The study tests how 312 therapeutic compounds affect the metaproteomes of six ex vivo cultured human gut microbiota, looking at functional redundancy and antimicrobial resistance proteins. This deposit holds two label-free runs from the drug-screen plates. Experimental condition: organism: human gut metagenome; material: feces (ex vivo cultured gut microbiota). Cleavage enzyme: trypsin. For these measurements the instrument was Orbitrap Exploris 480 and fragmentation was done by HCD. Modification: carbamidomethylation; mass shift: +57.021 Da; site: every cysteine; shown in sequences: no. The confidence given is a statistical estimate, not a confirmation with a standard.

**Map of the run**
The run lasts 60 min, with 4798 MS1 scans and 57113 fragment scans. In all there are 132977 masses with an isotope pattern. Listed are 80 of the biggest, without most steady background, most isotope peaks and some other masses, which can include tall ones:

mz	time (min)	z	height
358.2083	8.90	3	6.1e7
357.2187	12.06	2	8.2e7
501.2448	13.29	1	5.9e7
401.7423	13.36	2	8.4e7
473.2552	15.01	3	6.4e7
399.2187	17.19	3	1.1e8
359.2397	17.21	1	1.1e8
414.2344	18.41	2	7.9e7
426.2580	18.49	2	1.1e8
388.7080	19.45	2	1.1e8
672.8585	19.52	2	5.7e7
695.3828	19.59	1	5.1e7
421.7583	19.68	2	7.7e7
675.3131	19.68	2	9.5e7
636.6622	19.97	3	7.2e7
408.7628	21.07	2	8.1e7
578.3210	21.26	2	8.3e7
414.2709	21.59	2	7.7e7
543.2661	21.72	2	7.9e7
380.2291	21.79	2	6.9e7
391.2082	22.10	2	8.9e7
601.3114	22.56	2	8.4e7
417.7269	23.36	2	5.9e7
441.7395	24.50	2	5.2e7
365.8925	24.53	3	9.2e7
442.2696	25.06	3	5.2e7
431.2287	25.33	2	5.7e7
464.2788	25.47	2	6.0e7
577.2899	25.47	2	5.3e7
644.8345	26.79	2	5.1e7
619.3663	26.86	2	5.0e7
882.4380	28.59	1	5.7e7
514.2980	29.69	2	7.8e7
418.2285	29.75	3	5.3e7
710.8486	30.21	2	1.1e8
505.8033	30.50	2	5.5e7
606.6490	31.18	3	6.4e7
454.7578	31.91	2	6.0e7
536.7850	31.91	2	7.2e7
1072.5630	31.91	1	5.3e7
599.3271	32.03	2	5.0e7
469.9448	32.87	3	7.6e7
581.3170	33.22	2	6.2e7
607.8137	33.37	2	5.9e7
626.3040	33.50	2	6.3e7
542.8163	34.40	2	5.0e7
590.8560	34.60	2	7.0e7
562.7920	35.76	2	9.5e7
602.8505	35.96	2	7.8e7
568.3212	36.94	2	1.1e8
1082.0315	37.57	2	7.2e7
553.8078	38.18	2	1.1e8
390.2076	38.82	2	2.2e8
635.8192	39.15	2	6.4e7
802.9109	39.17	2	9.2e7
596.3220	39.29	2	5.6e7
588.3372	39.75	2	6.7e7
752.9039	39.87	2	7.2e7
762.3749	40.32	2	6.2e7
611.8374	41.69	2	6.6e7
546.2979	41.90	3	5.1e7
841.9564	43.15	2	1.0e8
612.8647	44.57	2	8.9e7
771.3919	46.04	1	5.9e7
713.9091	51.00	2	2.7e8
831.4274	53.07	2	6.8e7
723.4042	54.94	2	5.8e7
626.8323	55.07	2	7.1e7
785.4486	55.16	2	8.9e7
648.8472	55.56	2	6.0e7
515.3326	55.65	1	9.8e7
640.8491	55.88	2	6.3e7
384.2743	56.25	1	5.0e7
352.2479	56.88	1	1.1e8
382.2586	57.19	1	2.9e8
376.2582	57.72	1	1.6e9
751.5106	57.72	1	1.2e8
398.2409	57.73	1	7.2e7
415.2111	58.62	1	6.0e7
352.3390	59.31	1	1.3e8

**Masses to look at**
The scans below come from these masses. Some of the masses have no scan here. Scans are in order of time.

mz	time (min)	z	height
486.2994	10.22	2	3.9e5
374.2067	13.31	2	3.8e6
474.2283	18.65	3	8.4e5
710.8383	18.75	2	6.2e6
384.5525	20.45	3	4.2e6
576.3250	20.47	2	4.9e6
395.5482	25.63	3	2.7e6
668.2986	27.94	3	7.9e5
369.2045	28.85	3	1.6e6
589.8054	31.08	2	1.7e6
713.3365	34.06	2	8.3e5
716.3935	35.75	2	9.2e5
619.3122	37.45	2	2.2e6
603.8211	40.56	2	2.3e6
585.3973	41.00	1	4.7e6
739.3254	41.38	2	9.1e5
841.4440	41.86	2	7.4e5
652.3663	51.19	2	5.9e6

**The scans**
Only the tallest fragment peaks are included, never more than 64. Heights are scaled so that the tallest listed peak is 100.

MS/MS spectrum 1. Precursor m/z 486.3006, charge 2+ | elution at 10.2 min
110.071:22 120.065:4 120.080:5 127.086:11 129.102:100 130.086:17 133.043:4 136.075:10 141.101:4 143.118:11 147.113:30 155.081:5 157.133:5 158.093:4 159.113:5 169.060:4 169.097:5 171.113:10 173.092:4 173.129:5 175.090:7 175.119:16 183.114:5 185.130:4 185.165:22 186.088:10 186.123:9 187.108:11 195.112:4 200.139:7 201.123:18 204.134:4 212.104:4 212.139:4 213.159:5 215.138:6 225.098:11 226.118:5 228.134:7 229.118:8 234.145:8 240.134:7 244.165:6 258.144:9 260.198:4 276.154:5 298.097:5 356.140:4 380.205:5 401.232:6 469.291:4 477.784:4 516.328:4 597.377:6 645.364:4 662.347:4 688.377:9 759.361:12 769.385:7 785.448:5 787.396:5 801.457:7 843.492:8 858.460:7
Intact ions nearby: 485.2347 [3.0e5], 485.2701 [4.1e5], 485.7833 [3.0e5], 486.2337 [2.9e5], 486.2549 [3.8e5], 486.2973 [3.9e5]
Putative IDs:
* KGAAAVVVEK: confident
Ions assigned:
110.071 22 n/a
120.065 4 n/a
120.080 5 n/a
127.086 11 n/a
129.102 100 y1-H2O
130.086 17 y1-NH3
133.043 4 n/a
136.075 10 n/a
141.101 4 n/a
143.118 11 n/a
147.113 30 y1
155.081 5 n/a
157.133 5 n/a
158.093 4 n/a
159.113 5 n/a
169.060 4 n/a
169.097 5 b2-NH3
171.113 10 n/a
173.092 4 n/a
173.129 5 n/a
175.090 7 n/a
175.119 16 n/a
183.114 5 n/a
185.130 4 n/a
185.165 22 n/a
186.088 10 n/a
186.123 9 b2
187.108 11 n/a
195.112 4 n/a
200.139 7 n/a
201.123 18 n/a
204.134 4 n/a
212.104 4 n/a
212.139 4 n/a
213.159 5 n/a
215.138 6 n/a
225.098 11 n/a
226.118 5 n/a
228.134 7 n/a
229.118 8 n/a
234.145 8 n/a
240.134 7 b3-NH3
244.165 6 n/a
258.144 9 y2-H2O
260.198 4 n/a
276.154 5 y2
298.097 5 n/a
356.140 4 n/a
380.205 5 n/a
401.232 6 n/a
469.291 4 n/a
477.784 4 p-NH3++
516.328 4 n/a
597.377 6 b7
645.364 4 n/a
662.347 4 n/a
688.377 9 n/a
759.361 12 n/a
769.385 7 n/a
785.448 5 n/a
787.396 5 n/a
801.457 7 n/a
843.492 8 y9
858.460 7 n/a

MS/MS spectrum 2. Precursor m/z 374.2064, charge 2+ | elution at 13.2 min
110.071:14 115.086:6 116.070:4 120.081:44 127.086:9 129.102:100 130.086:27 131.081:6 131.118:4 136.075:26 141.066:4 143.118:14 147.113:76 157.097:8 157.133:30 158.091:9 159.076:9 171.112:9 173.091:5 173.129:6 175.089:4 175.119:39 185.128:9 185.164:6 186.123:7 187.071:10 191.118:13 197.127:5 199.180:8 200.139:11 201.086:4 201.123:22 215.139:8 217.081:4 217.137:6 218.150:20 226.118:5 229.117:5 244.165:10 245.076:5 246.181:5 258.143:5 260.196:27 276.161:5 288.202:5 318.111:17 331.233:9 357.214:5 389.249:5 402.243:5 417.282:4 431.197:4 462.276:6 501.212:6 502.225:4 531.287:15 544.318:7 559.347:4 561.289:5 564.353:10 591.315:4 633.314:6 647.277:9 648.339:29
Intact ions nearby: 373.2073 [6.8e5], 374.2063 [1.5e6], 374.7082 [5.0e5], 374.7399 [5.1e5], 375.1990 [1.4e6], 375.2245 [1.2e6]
Putative IDs:
* VGEMIAK: confident
Ions assigned:
110.071 14 n/a
115.086 6 n/a
116.070 4 n/a
120.081 44 n/a
127.086 9 n/a
129.102 100 a2
130.086 27 y1-NH3
131.081 6 n/a
131.118 4 n/a
136.075 26 n/a
141.066 4 n/a
143.118 14 n/a
147.113 76 y1
157.097 8 b2
157.133 30 n/a
158.091 9 n/a
159.076 9 n/a
171.112 9 n/a
173.091 5 n/a
173.129 6 n/a
175.089 4 n/a
175.119 39 n/a
185.128 9 n/a
185.164 6 n/a
186.123 7 n/a
187.071 10 n/a
191.118 13 n/a
197.127 5 n/a
199.180 8 n/a
200.139 11 y2-H2O
201.086 4 n/a
201.123 22 y2-NH3
215.139 8 n/a
217.081 4 n/a
217.137 6 n/a
218.150 20 y2
226.118 5 n/a
229.117 5 n/a
244.165 10 n/a
245.076 5 n/a
246.181 5 n/a
258.143 5 a3
260.196 27 n/a
276.161 5 n/a
288.202 5 n/a
318.111 17 int(GEM)
331.233 9 y3
357.214 5 n/a
389.249 5 n/a
402.243 5 n/a
417.282 4 n/a
431.197 4 int(GEMI)
462.276 6 y4
501.212 6 n/a
502.225 4 n/a
531.287 15 n/a
544.318 7 n/a
559.347 4 n/a
561.289 5 n/a
564.353 10 n/a
591.315 4 y5
633.314 6 n/a
647.277 9 n/a
648.339 29 y6

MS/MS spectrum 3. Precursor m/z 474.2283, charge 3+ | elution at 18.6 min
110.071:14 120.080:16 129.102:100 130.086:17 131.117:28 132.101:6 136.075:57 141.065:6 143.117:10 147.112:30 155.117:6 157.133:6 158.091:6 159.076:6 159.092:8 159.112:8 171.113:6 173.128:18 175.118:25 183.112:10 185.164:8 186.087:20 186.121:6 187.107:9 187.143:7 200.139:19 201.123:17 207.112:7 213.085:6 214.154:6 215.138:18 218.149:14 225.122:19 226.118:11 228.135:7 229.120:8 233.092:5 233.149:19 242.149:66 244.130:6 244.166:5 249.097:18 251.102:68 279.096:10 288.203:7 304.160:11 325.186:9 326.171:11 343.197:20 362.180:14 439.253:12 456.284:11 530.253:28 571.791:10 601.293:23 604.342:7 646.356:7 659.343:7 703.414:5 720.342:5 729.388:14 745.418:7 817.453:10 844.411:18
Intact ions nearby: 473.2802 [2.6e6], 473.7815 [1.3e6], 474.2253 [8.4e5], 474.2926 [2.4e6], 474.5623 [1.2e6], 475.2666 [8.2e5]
Putative IDs:
* DYANIDKAPEER: confident
Ions assigned:
110.071 14 n/a
120.080 16 n/a
129.102 100 n/a
130.086 17 n/a
131.117 28 n/a
132.101 6 n/a
136.075 57 imm. Y
141.065 6 n/a
143.117 10 n/a
147.112 30 n/a
155.117 6 n/a
157.133 6 n/a
158.091 6 y1-NH3
159.076 6 n/a
159.092 8 n/a
159.112 8 n/a
171.113 6 n/a
173.128 18 n/a
175.118 25 y1
183.112 10 n/a
185.164 8 n/a
186.087 20 n/a
186.121 6 n/a
187.107 9 n/a
187.143 7 n/a
200.139 19 n/a
201.123 17 n/a
207.112 7 n/a
213.085 6 n/a
214.154 6 n/a
215.138 18 n/a
218.149 14 n/a
225.122 19 n/a
226.118 11 n/a
228.135 7 n/a
229.120 8 n/a
233.092 5 n/a
233.149 19 n/a
242.149 66 n/a
244.130 6 n/a
244.166 5 n/a
249.097 18 n/a
251.102 68 a2
279.096 10 b2
288.203 7 n/a
304.160 11 y2
325.186 9 n/a
326.171 11 n/a
343.197 20 n/a
362.180 14 n/a
439.253 12 n/a
456.284 11 n/a
530.253 28 y4
571.791 10 y10++
601.293 23 y5
604.342 7 n/a
646.356 7 n/a
659.343 7 n/a
703.414 5 n/a
720.342 5 n/a
729.388 14 y6
745.418 7 n/a
817.453 10 n/a
844.411 18 y7

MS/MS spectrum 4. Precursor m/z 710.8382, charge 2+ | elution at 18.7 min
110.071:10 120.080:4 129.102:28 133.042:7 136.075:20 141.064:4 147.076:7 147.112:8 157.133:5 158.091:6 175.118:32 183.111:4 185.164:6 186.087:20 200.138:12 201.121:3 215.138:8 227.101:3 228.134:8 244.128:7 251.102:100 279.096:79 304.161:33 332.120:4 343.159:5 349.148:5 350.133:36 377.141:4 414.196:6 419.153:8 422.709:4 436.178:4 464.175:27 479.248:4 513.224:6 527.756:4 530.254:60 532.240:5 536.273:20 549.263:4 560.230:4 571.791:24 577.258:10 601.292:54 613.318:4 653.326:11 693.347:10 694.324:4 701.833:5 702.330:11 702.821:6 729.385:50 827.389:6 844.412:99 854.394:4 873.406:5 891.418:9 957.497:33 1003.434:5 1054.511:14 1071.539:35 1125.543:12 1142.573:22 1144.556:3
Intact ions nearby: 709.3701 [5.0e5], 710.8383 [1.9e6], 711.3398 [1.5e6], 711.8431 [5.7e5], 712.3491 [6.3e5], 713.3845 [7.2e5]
Same neutral mass as scan 3, in a different charge state and at about the same time. The peaks in common include that scan's b2, y1, y2, y4, y5, y6, y7 and y10++.
Putative IDs:
* DYANIDKAPEER: confident
Ions assigned:
110.071 10 n/a
120.080 4 n/a
129.102 28 n/a
133.042 7 n/a
136.075 20 imm. Y
141.064 4 n/a
147.076 7 n/a
147.112 8 n/a
157.133 5 n/a
158.091 6 y1-NH3
175.118 32 y1
183.111 4 n/a
185.164 6 n/a
186.087 20 int(AN)
200.138 12 int(KA)
201.121 3 n/a
215.138 8 n/a
227.101 3 int(PE)
228.134 8 int(NI)
244.128 7 int(DK)
251.102 100 a2
279.096 79 b2
304.161 33 y2
332.120 4 b3-H2O
343.159 5 int(NID)
349.148 5 int(YAN)
350.133 36 b3
377.141 4 n/a
414.196 6 y7-NH3++
419.153 8 n/a
422.709 4 y7++
436.178 4 a4
464.175 27 b4
479.248 4 y8++
513.224 6 y4-NH3
527.756 4 y9-NH3++
530.254 60 y4
532.240 5 n/a
536.273 20 y9++
549.263 4 a5
560.230 4 b5-NH3
571.791 24 y10++
577.258 10 b5
601.292 54 y5
613.318 4 n/a
653.326 11 y11++
693.347 10 n/a
694.324 4 n/a
701.833 5 p-H2O++
702.330 11 n/a
702.821 6 n/a
729.385 50 y6
827.389 6 y7-NH3
844.412 99 y7
854.394 4 n/a
873.406 5 b8-H2O
891.418 9 b8
957.497 33 y8
1003.434 5 n/a
1054.511 14 y9-NH3
1071.539 35 y9
1125.543 12 y10-NH3
1142.573 22 y10
1144.556 3 n/a

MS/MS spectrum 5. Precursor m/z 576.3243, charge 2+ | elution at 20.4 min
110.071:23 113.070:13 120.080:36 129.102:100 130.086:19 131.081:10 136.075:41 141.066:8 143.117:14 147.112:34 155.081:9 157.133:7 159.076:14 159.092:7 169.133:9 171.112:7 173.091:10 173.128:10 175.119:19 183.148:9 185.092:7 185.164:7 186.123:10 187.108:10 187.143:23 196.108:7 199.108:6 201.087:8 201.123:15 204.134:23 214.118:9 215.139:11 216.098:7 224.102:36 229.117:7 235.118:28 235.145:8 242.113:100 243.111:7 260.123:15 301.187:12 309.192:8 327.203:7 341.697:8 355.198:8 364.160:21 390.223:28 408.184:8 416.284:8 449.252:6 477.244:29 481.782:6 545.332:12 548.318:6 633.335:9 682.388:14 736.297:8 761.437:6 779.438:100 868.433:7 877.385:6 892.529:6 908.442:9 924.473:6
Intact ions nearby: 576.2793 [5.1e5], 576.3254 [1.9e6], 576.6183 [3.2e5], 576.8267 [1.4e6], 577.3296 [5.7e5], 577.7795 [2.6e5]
Putative IDs:
* GTTIPHEIVGK: confident
Ions assigned:
110.071 23 imm. H
113.070 13 n/a
120.080 36 n/a
129.102 100 y1-H2O
130.086 19 y1-NH3
131.081 10 a2
136.075 41 n/a
141.066 8 b2-H2O
143.117 14 n/a
147.112 34 y1
155.081 9 n/a
157.133 7 n/a
159.076 14 b2
159.092 7 n/a
169.133 9 n/a
171.112 7 n/a
173.091 10 n/a
173.128 10 n/a
175.119 19 n/a
183.148 9 n/a
185.092 7 n/a
185.164 7 n/a
186.123 10 y2-H2O
187.108 10 y2-NH3
187.143 23 int(TI-CO)
196.108 7 n/a
199.108 6 n/a
201.087 8 n/a
201.123 15 n/a
204.134 23 y2
214.118 9 n/a
215.139 11 int(TI)
216.098 7 n/a
224.102 36 n/a
229.117 7 n/a
235.118 28 int(PH)
235.145 8 n/a
242.113 100 b3-H2O
243.111 7 n/a
260.123 15 b3
301.187 12 n/a
309.192 8 n/a
327.203 7 n/a
341.697 8 y6++
355.198 8 b4-H2O
364.160 21 int(PHE)
390.223 28 y7++
408.184 8 n/a
416.284 8 y4
449.252 6 int(TIPH)
477.244 29 int(IPHE)
481.782 6 n/a
545.332 12 y5
548.318 6 n/a
633.335 9 int(PHEIVG)
682.388 14 y6
736.297 8 n/a
761.437 6 y7-H2O
779.438 100 y7
868.433 7 n/a
877.385 6 n/a
892.529 6 y8
908.442 9 n/a
924.473 6 n/a

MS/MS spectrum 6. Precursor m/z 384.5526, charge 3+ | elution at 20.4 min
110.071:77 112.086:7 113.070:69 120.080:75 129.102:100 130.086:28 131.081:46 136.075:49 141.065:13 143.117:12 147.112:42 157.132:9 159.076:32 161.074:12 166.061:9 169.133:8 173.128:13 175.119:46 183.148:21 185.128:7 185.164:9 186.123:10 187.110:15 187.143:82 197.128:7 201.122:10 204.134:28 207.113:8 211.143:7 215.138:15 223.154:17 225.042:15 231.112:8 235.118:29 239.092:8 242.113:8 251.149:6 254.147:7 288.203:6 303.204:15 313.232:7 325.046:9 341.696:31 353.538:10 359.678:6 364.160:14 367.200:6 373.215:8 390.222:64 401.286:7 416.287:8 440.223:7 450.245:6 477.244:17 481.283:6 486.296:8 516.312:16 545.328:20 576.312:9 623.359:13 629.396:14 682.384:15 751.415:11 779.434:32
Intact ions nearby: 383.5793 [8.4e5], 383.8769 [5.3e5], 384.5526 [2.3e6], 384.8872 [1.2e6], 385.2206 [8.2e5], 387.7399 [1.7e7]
The same neutral mass as scan 5, in a different charge state and at about the same time. The peaks in common include scan 5's y1, y2, y4, y5, y6, y6++, y7 and y7++.
Putative IDs:
* GTTIPHEIVGK: confident
Ions assigned:
110.071 77 imm. H
112.086 7 n/a
113.070 69 n/a
120.080 75 n/a
129.102 100 y1-H2O
130.086 28 y1-NH3
131.081 46 a2
136.075 49 n/a
141.065 13 b2-H2O
143.117 12 n/a
147.112 42 y1
157.132 9 n/a
159.076 32 b2
161.074 12 n/a
166.061 9 n/a
169.133 8 n/a
173.128 13 n/a
175.119 46 n/a
183.148 21 n/a
185.128 7 n/a
185.164 9 n/a
186.123 10 y2-H2O
187.110 15 y2-NH3
187.143 82 n/a
197.128 7 n/a
201.122 10 n/a
204.134 28 y2
207.113 8 n/a
211.143 7 n/a
215.138 15 n/a
223.154 17 n/a
225.042 15 n/a
231.112 8 n/a
235.118 29 n/a
239.092 8 n/a
242.113 8 b3-H2O
251.149 6 n/a
254.147 7 n/a
288.203 6 n/a
303.204 15 y3
313.232 7 n/a
325.046 9 n/a
341.696 31 y6++
353.538 10 n/a
359.678 6 b7-H2O++
364.160 14 int(PHE)
367.200 6 n/a
373.215 8 n/a
390.222 64 y7++
401.286 7 n/a
416.287 8 y4
440.223 7 n/a
450.245 6 n/a
477.244 17 int(IPHE)
481.283 6 n/a
486.296 8 n/a
516.312 16 n/a
545.328 20 y5
576.312 9 int(PHEIV)
623.359 13 n/a
629.396 14 n/a
682.384 15 y6
751.415 11 n/a
779.434 32 y7

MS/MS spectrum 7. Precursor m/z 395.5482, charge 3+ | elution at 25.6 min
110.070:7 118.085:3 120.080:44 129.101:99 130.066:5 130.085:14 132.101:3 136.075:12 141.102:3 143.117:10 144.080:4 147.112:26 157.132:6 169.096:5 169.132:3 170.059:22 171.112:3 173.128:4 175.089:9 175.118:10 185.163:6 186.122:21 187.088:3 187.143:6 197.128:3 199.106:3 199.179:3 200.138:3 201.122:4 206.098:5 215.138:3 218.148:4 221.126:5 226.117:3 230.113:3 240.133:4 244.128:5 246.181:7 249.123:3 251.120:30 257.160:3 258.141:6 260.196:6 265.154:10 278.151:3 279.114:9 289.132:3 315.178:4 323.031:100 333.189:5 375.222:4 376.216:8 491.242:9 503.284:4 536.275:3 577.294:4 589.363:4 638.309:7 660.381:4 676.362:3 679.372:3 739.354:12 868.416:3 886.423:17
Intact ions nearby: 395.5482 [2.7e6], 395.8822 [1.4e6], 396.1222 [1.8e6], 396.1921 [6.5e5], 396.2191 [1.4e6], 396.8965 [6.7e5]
Putative IDs:
* IGKFTFDTQK: confident
Ions assigned:
110.070 7 n/a
118.085 3 n/a
120.080 44 imm. F
129.101 99 y1-H2O
130.066 5 n/a
130.085 14 y1-NH3
132.101 3 n/a
136.075 12 n/a
141.102 3 b3-H2O++
143.117 10 a2
144.080 4 n/a
147.112 26 y1
157.132 6 n/a
169.096 5 n/a
169.132 3 n/a
170.059 22 n/a
171.112 3 b2
173.128 4 n/a
175.089 9 n/a
175.118 10 n/a
185.163 6 n/a
186.122 21 n/a
187.088 3 n/a
187.143 6 n/a
197.128 3 n/a
199.106 3 n/a
199.179 3 n/a
200.138 3 n/a
201.122 4 n/a
206.098 5 n/a
215.138 3 n/a
218.148 4 n/a
221.126 5 n/a
226.117 3 n/a
230.113 3 n/a
240.133 4 n/a
244.128 5 n/a
246.181 7 n/a
249.123 3 n/a
251.120 30 n/a
257.160 3 y2-H2O
258.141 6 y2-NH3
260.196 6 n/a
265.154 10 n/a
278.151 3 n/a
279.114 9 n/a
289.132 3 n/a
315.178 4 n/a
323.031 100 n/a
333.189 5 int(GKF)
375.222 4 n/a
376.216 8 y3
491.242 9 y4
503.284 4 n/a
536.275 3 y9++
577.294 4 n/a
589.363 4 n/a
638.309 7 y5
660.381 4 n/a
676.362 3 n/a
679.372 3 n/a
739.354 12 y6
868.416 3 y7-H2O
886.423 17 y7

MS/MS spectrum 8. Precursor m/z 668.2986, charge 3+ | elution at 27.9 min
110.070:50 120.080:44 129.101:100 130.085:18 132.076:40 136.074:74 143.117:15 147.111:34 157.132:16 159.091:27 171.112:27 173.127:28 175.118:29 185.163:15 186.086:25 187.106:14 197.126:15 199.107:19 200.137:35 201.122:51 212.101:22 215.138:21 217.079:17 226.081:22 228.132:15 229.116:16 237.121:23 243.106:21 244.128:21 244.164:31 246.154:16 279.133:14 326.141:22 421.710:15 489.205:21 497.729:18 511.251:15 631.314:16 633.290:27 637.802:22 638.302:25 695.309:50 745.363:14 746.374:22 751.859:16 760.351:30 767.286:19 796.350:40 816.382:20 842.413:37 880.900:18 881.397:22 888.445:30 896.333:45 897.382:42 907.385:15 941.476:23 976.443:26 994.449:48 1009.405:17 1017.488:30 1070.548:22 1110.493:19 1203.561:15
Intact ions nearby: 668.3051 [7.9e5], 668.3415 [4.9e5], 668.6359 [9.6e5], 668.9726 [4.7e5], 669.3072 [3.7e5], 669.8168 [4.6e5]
Putative IDs:
* STHYYDELPTTGNEYGR: confident
Ions assigned:
110.070 50 imm. H
120.080 44 n/a
129.101 100 n/a
130.085 18 n/a
132.076 40 n/a
136.074 74 imm. Y
143.117 15 n/a
147.111 34 n/a
157.132 16 n/a
159.091 27 n/a
171.112 27 n/a
173.127 28 n/a
175.118 29 y1
185.163 15 n/a
186.086 25 n/a
187.106 14 n/a
197.126 15 n/a
199.107 19 n/a
200.137 35 n/a
201.122 51 n/a
212.101 22 n/a
215.138 21 n/a
217.079 17 n/a
226.081 22 n/a
228.132 15 n/a
229.116 16 n/a
237.121 23 n/a
243.106 21 n/a
244.128 21 n/a
244.164 31 n/a
246.154 16 n/a
279.133 14 n/a
326.141 22 b3
421.710 15 n/a
489.205 21 b4
497.729 18 y9++
511.251 15 n/a
631.314 16 n/a
633.290 27 n/a
637.802 22 n/a
638.302 25 n/a
695.309 50 y6
745.363 14 n/a
746.374 22 n/a
751.859 16 n/a
760.351 30 n/a
767.286 19 b6
796.350 40 y7
816.382 20 n/a
842.413 37 n/a
880.900 18 n/a
881.397 22 n/a
888.445 30 n/a
896.333 45 b7
897.382 42 y8
907.385 15 n/a
941.476 23 n/a
976.443 26 y9-H2O
994.449 48 y9
1009.405 17 b8
1017.488 30 n/a
1070.548 22 n/a
1110.493 19 n/a
1203.561 15 n/a

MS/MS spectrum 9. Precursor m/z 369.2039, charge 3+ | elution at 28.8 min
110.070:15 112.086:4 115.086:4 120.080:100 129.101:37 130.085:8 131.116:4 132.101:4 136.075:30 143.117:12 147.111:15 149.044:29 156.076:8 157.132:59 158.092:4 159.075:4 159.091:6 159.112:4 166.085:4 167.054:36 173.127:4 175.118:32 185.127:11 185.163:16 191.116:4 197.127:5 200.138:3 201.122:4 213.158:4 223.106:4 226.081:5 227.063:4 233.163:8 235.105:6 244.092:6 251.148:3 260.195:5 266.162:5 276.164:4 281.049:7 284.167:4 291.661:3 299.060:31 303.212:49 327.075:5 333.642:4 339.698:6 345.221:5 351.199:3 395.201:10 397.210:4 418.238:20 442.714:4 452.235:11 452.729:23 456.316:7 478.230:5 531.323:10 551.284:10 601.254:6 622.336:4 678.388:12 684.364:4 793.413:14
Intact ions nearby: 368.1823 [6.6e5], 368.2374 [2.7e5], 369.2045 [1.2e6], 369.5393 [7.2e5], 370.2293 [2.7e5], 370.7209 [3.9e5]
Putative IDs:
* ALQDFIDKR: confident
Ions assigned:
110.070 15 n/a
112.086 4 imm. R-NH3
115.086 4 n/a
120.080 100 imm. F
129.101 37 n/a
130.085 8 n/a
131.116 4 n/a
132.101 4 n/a
136.075 30 n/a
143.117 12 n/a
147.111 15 n/a
149.044 29 n/a
156.076 8 n/a
157.132 59 a2
158.092 4 y1-NH3
159.075 4 n/a
159.091 6 n/a
159.112 4 n/a
166.085 4 n/a
167.054 36 n/a
173.127 4 n/a
175.118 32 y1
185.127 11 b2
185.163 16 n/a
191.116 4 n/a
197.127 5 n/a
200.138 3 n/a
201.122 4 n/a
213.158 4 n/a
223.106 4 n/a
226.081 5 n/a
227.063 4 n/a
233.163 8 n/a
235.105 6 n/a
244.092 6 int(QD)
251.148 3 n/a
260.195 5 n/a
266.162 5 y4++
276.164 4 n/a
281.049 7 n/a
284.167 4 n/a
291.661 3 n/a
299.060 31 n/a
303.212 49 y2
327.075 5 n/a
333.642 4 n/a
339.698 6 y5++
345.221 5 n/a
351.199 3 n/a
395.201 10 n/a
397.210 4 y6++
418.238 20 y3
442.714 4 n/a
452.235 11 y7-H2O++
452.729 23 y7-NH3++
456.316 7 n/a
478.230 5 n/a
531.323 10 y4
551.284 10 n/a
601.254 6 n/a
622.336 4 n/a
678.388 12 y5
684.364 4 n/a
793.413 14 y6

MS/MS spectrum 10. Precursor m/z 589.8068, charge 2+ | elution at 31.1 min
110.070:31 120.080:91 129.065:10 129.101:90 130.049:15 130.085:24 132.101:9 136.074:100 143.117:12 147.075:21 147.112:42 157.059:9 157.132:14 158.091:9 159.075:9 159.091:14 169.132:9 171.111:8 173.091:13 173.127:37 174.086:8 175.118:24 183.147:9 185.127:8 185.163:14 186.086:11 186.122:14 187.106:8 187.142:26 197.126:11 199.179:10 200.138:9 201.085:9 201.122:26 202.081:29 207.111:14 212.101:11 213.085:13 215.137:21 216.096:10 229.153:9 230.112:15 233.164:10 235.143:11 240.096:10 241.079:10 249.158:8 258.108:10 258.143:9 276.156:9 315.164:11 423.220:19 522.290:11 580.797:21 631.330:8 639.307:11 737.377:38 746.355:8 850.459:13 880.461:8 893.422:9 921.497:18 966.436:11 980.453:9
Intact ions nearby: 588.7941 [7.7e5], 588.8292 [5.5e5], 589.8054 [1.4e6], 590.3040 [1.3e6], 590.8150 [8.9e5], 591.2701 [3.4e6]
Putative IDs:
* QEALSQVFEK: confident
Ions assigned:
110.070 31 n/a
120.080 91 imm. F
129.065 10 n/a
129.101 90 y1-H2O
130.049 15 n/a
130.085 24 y1-NH3
132.101 9 n/a
136.074 100 n/a
143.117 12 n/a
147.075 21 n/a
147.112 42 y1
157.059 9 n/a
157.132 14 n/a
158.091 9 n/a
159.075 9 n/a
159.091 14 n/a
169.132 9 n/a
171.111 8 n/a
173.091 13 n/a
173.127 37 n/a
174.086 8 n/a
175.118 24 n/a
183.147 9 n/a
185.127 8 n/a
185.163 14 n/a
186.086 11 n/a
186.122 14 n/a
187.106 8 n/a
187.142 26 n/a
197.126 11 n/a
199.179 10 n/a
200.138 9 n/a
201.085 9 n/a
201.122 26 n/a
202.081 29 n/a
207.111 14 n/a
212.101 11 n/a
213.085 13 n/a
215.137 21 n/a
216.096 10 n/a
229.153 9 n/a
230.112 15 a2
233.164 10 n/a
235.143 11 n/a
240.096 10 b2-H2O
241.079 10 b2-NH3
249.158 8 n/a
258.108 10 b2
258.143 9 y2-H2O
276.156 9 y2
315.164 11 int(SQV)
423.220 19 y3
522.290 11 y4
580.797 21 p-H2O++
631.330 8 n/a
639.307 11 b6-H2O
737.377 38 y6
746.355 8 n/a
850.459 13 y7
880.461 8 n/a
893.422 9 n/a
921.497 18 y8
966.436 11 n/a
980.453 9 n/a

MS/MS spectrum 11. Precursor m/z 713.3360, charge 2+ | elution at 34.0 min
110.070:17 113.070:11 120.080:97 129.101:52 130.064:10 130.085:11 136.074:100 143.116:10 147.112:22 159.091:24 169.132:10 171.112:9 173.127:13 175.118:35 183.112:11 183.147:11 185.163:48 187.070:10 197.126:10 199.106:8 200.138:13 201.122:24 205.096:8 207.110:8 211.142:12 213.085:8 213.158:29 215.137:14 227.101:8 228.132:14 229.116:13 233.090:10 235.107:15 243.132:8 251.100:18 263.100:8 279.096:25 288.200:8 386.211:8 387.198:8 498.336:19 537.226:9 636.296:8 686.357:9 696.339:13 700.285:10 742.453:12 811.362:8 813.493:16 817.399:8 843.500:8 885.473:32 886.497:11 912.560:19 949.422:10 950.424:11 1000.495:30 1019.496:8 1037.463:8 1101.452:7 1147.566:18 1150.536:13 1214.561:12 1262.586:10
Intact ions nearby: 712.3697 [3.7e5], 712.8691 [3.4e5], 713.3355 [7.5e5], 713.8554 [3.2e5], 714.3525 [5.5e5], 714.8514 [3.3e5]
Putative IDs:
* YDFDGDNTPIIR: confident
Ions assigned:
110.070 17 n/a
113.070 11 n/a
120.080 97 imm. F
129.101 52 n/a
130.064 10 n/a
130.085 11 n/a
136.074 100 imm. Y
143.116 10 n/a
147.112 22 n/a
159.091 24 n/a
169.132 10 n/a
171.112 9 n/a
173.127 13 n/a
175.118 35 y1
183.112 11 n/a
183.147 11 n/a
185.163 48 n/a
187.070 10 n/a
197.126 10 n/a
199.106 8 n/a
200.138 13 n/a
201.122 24 n/a
205.096 8 n/a
207.110 8 n/a
211.142 12 n/a
213.085 8 n/a
213.158 29 n/a
215.137 14 n/a
227.101 8 n/a
228.132 14 n/a
229.116 13 n/a
233.090 10 n/a
235.107 15 n/a
243.132 8 n/a
251.100 18 a2
263.100 8 n/a
279.096 25 b2
288.200 8 y2
386.211 8 n/a
387.198 8 n/a
498.336 19 y4
537.226 9 n/a
636.296 8 n/a
686.357 9 n/a
696.339 13 n/a
700.285 10 n/a
742.453 12 n/a
811.362 8 n/a
813.493 16 n/a
817.399 8 n/a
843.500 8 n/a
885.473 32 y8
886.497 11 n/a
912.560 19 n/a
949.422 10 n/a
950.424 11 n/a
1000.495 30 y9
1019.496 8 n/a
1037.463 8 n/a
1101.452 7 n/a
1147.566 18 y10
1150.536 13 n/a
1214.561 12 n/a
1262.586 10 y11

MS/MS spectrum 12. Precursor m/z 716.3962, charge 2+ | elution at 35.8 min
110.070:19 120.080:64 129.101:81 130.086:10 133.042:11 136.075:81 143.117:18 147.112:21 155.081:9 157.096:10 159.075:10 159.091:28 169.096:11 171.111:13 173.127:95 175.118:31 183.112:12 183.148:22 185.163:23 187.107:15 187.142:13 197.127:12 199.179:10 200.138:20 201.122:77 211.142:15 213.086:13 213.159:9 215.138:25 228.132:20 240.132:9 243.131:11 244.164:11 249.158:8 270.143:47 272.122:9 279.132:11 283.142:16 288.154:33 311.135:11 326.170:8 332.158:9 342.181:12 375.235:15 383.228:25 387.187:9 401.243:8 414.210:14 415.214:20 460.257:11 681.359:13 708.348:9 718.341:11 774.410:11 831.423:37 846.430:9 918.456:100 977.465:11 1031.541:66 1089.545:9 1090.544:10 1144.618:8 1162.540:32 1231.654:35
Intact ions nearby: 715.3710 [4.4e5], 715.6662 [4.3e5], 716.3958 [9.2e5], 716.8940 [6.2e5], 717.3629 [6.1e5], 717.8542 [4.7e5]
Putative IDs:
* TVSIISGGNIDLSR: fairly confident
* TVSLISGGNIDLSR: doubtful
I/L variants: identical fragment masses.
Ions assigned for the first candidate:
110.070 19 n/a
120.080 64 n/a
129.101 81 n/a
130.086 10 n/a
133.042 11 n/a
136.075 81 n/a
143.117 18 n/a
147.112 21 n/a
155.081 9 n/a
157.096 10 n/a
159.075 10 n/a
159.091 28 n/a
169.096 11 int(VS-H2O)
171.111 13 n/a
173.127 95 a2
175.118 31 y1
183.112 12 b2-H2O
183.148 22 n/a
185.163 23 n/a
187.107 15 int(VS)
187.142 13 n/a
197.127 12 n/a
199.179 10 n/a
200.138 20 int(NI-CO)
201.122 77 b2
211.142 15 n/a
213.086 13 n/a
213.159 9 n/a
215.138 25 n/a
228.132 20 int(NI)
240.132 9 n/a
243.131 11 n/a
244.164 11 n/a
249.158 8 n/a
270.143 47 b3-H2O
272.122 9 n/a
279.132 11 n/a
283.142 16 n/a
288.154 33 b3
311.135 11 n/a
326.170 8 n/a
332.158 9 n/a
342.181 12 n/a
375.235 15 y3
383.228 25 b4-H2O
387.187 9 n/a
401.243 8 b4
414.210 14 n/a
415.214 20 n/a
460.257 11 n/a
681.359 13 n/a
708.348 9 n/a
718.341 11 n/a
774.410 11 y7
831.423 37 y8
846.430 9 n/a
918.456 100 y9
977.465 11 n/a
1031.541 66 y10
1089.545 9 n/a
1090.544 10 n/a
1144.618 8 y11
1162.540 32 n/a
1231.654 35 y12

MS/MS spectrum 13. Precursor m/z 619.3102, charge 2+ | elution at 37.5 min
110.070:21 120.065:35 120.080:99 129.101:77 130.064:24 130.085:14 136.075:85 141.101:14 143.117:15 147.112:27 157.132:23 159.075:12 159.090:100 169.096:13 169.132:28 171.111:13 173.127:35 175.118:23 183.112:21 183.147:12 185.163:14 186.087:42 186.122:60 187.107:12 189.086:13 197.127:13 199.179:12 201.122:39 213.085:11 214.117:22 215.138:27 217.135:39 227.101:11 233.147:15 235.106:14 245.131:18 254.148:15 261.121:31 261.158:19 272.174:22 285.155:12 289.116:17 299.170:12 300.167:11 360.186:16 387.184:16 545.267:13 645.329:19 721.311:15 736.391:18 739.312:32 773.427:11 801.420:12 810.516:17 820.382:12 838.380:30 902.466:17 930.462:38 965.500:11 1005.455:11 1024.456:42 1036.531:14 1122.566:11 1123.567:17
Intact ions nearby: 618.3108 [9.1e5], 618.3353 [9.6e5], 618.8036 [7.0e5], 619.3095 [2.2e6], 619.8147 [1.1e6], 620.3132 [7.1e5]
Putative IDs:
* IMTDPYVGQLT: leaning
* LMTDPYVGQLT: doubtful
I/L variants: identical fragment masses.
Ions assigned for the first candidate:
110.070 21 n/a
120.065 35 y1
120.080 99 n/a
129.101 77 n/a
130.064 24 n/a
130.085 14 n/a
136.075 85 imm. Y
141.101 14 n/a
143.117 15 n/a
147.112 27 n/a
157.132 23 n/a
159.075 12 n/a
159.090 100 n/a
169.096 13 n/a
169.132 28 n/a
171.111 13 n/a
173.127 35 n/a
175.118 23 n/a
183.112 21 n/a
183.147 12 n/a
185.163 14 n/a
186.087 42 n/a
186.122 60 n/a
187.107 12 n/a
189.086 13 n/a
197.127 13 n/a
199.179 12 n/a
201.122 39 n/a
213.085 11 n/a
214.117 22 n/a
215.138 27 y2-H2O
217.135 39 a2
227.101 11 n/a
233.147 15 y2
235.106 14 n/a
245.131 18 b2
254.148 15 n/a
261.121 31 n/a
261.158 19 n/a
272.174 22 n/a
285.155 12 n/a
289.116 17 n/a
299.170 12 n/a
300.167 11 n/a
360.186 16 n/a
387.184 16 n/a
545.267 13 n/a
645.329 19 n/a
721.311 15 b6
736.391 18 n/a
739.312 32 n/a
773.427 11 n/a
801.420 12 n/a
810.516 17 n/a
820.382 12 b7
838.380 30 n/a
902.466 17 n/a
930.462 38 n/a
965.500 11 n/a
1005.455 11 b9
1024.456 42 n/a
1036.531 14 n/a
1122.566 11 n/a
1123.567 17 n/a

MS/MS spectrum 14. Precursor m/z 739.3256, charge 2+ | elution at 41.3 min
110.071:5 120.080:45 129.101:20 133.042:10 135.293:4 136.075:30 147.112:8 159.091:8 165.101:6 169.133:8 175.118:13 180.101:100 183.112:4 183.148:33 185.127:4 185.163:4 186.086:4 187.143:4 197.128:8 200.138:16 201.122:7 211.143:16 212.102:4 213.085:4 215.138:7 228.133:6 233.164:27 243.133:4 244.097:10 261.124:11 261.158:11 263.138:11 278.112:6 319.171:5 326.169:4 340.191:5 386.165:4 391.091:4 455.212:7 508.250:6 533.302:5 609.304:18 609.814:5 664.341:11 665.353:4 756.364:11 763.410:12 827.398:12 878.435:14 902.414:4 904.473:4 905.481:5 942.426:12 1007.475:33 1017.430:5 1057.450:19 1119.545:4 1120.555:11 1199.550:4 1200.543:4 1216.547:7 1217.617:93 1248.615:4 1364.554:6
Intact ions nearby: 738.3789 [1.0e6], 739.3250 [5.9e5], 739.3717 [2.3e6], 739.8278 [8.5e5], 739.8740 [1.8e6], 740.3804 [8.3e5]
Putative IDs:
* IFCDDAFTGFER: confident
Ions assigned:
110.071 5 n/a
120.080 45 imm. F
129.101 20 n/a
133.042 10 imm. C(cam)
135.293 4 n/a
136.075 30 n/a
147.112 8 n/a
159.091 8 n/a
165.101 6 n/a
169.133 8 n/a
175.118 13 y1
180.101 100 n/a
183.112 4 n/a
183.148 33 n/a
185.127 4 n/a
185.163 4 n/a
186.086 4 n/a
187.143 4 n/a
197.128 8 n/a
200.138 16 n/a
201.122 7 n/a
211.143 16 n/a
212.102 4 n/a
213.085 4 n/a
215.138 7 n/a
228.133 6 n/a
233.164 27 a2
243.133 4 n/a
244.097 10 n/a
261.124 11 n/a
261.158 11 b2
263.138 11 n/a
278.112 6 n/a
319.171 5 n/a
326.169 4 n/a
340.191 5 n/a
386.165 4 n/a
391.091 4 int(CDD)
455.212 7 n/a
508.250 6 y4
533.302 5 n/a
609.304 18 y5
609.814 5 n/a
664.341 11 n/a
665.353 4 n/a
756.364 11 y6
763.410 12 n/a
827.398 12 y7
878.435 14 n/a
902.414 4 n/a
904.473 4 n/a
905.481 5 n/a
942.426 12 y8
1007.475 33 n/a
1017.430 5 n/a
1057.450 19 y9
1119.545 4 n/a
1120.555 11 n/a
1199.550 4 n/a
1200.543 4 n/a
1216.547 7 n/a
1217.617 93 n/a
1248.615 4 n/a
1364.554 6 y11

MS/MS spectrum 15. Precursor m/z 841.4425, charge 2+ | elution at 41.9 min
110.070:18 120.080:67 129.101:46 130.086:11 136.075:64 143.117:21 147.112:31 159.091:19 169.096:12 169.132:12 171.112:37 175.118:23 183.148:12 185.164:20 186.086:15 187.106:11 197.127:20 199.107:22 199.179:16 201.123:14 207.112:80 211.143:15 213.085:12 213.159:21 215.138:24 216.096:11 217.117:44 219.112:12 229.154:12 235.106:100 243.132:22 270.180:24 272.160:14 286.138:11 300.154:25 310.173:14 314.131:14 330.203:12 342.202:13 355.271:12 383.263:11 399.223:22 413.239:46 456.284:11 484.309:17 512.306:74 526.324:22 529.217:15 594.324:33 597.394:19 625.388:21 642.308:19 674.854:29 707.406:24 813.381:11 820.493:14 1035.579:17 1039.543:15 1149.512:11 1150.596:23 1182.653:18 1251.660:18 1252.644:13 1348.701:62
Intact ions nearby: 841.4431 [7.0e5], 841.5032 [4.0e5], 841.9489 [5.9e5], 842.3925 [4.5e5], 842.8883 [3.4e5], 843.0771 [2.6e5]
Putative IDs:
* SFVPTDSQIIGQVYK: confident
Ions assigned:
110.070 18 n/a
120.080 67 imm. F
129.101 46 y1-H2O
130.086 11 y1-NH3
136.075 64 imm. Y
143.117 21 n/a
147.112 31 y1
159.091 19 n/a
169.096 12 n/a
169.132 12 n/a
171.112 37 n/a
175.118 23 n/a
183.148 12 n/a
185.164 20 n/a
186.086 15 n/a
187.106 11 n/a
197.127 20 n/a
199.107 22 n/a
199.179 16 n/a
201.123 14 n/a
207.112 80 a2
211.143 15 n/a
213.085 12 n/a
213.159 21 n/a
215.138 24 n/a
216.096 11 n/a
217.117 44 n/a
219.112 12 n/a
229.154 12 n/a
235.106 100 b2
243.132 22 n/a
270.180 24 n/a
272.160 14 n/a
286.138 11 n/a
300.154 25 n/a
310.173 14 y2
314.131 14 int(PTD)
330.203 12 n/a
342.202 13 n/a
355.271 12 n/a
383.263 11 n/a
399.223 22 n/a
413.239 46 n/a
456.284 11 n/a
484.309 17 n/a
512.306 74 n/a
526.324 22 n/a
529.217 15 n/a
594.324 33 y5
597.394 19 n/a
625.388 21 n/a
642.308 19 int(PTDSQI)
674.854 29 y12++
707.406 24 y6
813.381 11 n/a
820.493 14 y7
1035.579 17 y9
1039.543 15 n/a
1149.512 11 n/a
1150.596 23 y10
1182.653 18 n/a
1251.660 18 y11
1252.644 13 n/a
1348.701 62 y12

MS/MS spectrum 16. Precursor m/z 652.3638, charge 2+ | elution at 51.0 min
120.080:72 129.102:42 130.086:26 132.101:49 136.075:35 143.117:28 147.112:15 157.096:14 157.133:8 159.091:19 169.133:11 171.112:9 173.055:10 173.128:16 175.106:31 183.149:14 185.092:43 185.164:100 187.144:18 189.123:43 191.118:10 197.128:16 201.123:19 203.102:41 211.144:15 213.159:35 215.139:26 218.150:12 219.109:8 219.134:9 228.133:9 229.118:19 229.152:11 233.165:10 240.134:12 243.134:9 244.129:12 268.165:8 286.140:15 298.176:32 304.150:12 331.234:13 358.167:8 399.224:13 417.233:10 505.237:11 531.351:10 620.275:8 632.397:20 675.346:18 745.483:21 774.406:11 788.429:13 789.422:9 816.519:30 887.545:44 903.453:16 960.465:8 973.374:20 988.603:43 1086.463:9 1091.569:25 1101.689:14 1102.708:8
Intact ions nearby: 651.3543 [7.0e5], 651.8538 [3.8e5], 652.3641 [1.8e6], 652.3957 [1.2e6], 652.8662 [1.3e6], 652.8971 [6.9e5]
Putative IDs:
* VLNDKFGILDGL: confident
Ions assigned:
120.080 72 imm. F
129.102 42 n/a
130.086 26 n/a
132.101 49 y1
136.075 35 n/a
143.117 28 n/a
147.112 15 n/a
157.096 14 n/a
157.133 8 n/a
159.091 19 n/a
169.133 11 n/a
171.112 9 y2-H2O
173.055 10 n/a
173.128 16 n/a
175.106 31 n/a
183.149 14 n/a
185.092 43 n/a
185.164 100 a2
187.144 18 n/a
189.123 43 y2
191.118 10 n/a
197.128 16 n/a
201.123 19 n/a
203.102 41 n/a
211.144 15 n/a
213.159 35 b2
215.139 26 n/a
218.150 12 n/a
219.109 8 n/a
219.134 9 n/a
228.133 9 n/a
229.118 19 n/a
229.152 11 n/a
233.165 10 n/a
240.134 12 n/a
243.134 9 n/a
244.129 12 n/a
268.165 8 n/a
286.140 15 y3-H2O
298.176 32 n/a
304.150 12 y3
331.234 13 n/a
358.167 8 n/a
399.224 13 y4-H2O
417.233 10 y4
505.237 11 int(NDKF)
531.351 10 n/a
620.275 8 n/a
632.397 20 n/a
675.346 18 n/a
745.483 21 n/a
774.406 11 b7
788.429 13 n/a
789.422 9 n/a
816.519 30 n/a
887.545 44 n/a
903.453 16 n/a
960.465 8 n/a
973.374 20 n/a
988.603 43 n/a
1086.463 9 n/a
1091.569 25 y10
1101.689 14 n/a
1102.708 8 n/a

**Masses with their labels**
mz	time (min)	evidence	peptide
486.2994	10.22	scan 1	KGAAAVVVEK
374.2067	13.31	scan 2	VGEMIAK
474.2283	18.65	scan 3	DYANIDKAPEER
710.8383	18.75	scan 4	DYANIDKAPEER
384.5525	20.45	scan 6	GTTIPHEIVGK
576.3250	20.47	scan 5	GTTIPHEIVGK
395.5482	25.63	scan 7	IGKFTFDTQK
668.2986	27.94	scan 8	STHYYDELPTTGNEYGR
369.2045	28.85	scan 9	ALQDFIDKR
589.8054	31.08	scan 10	QEALSQVFEK
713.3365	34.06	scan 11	YDFDGDNTPIIR
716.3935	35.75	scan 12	TVSIISGGNIDLSR
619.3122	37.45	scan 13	IMTDPYVGQLT (uncertain)
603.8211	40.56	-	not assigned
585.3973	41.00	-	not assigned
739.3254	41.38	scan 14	IFCDDAFTGFER
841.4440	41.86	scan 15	SFVPTDSQIIGQVYK
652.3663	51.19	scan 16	VLNDKFGILDGL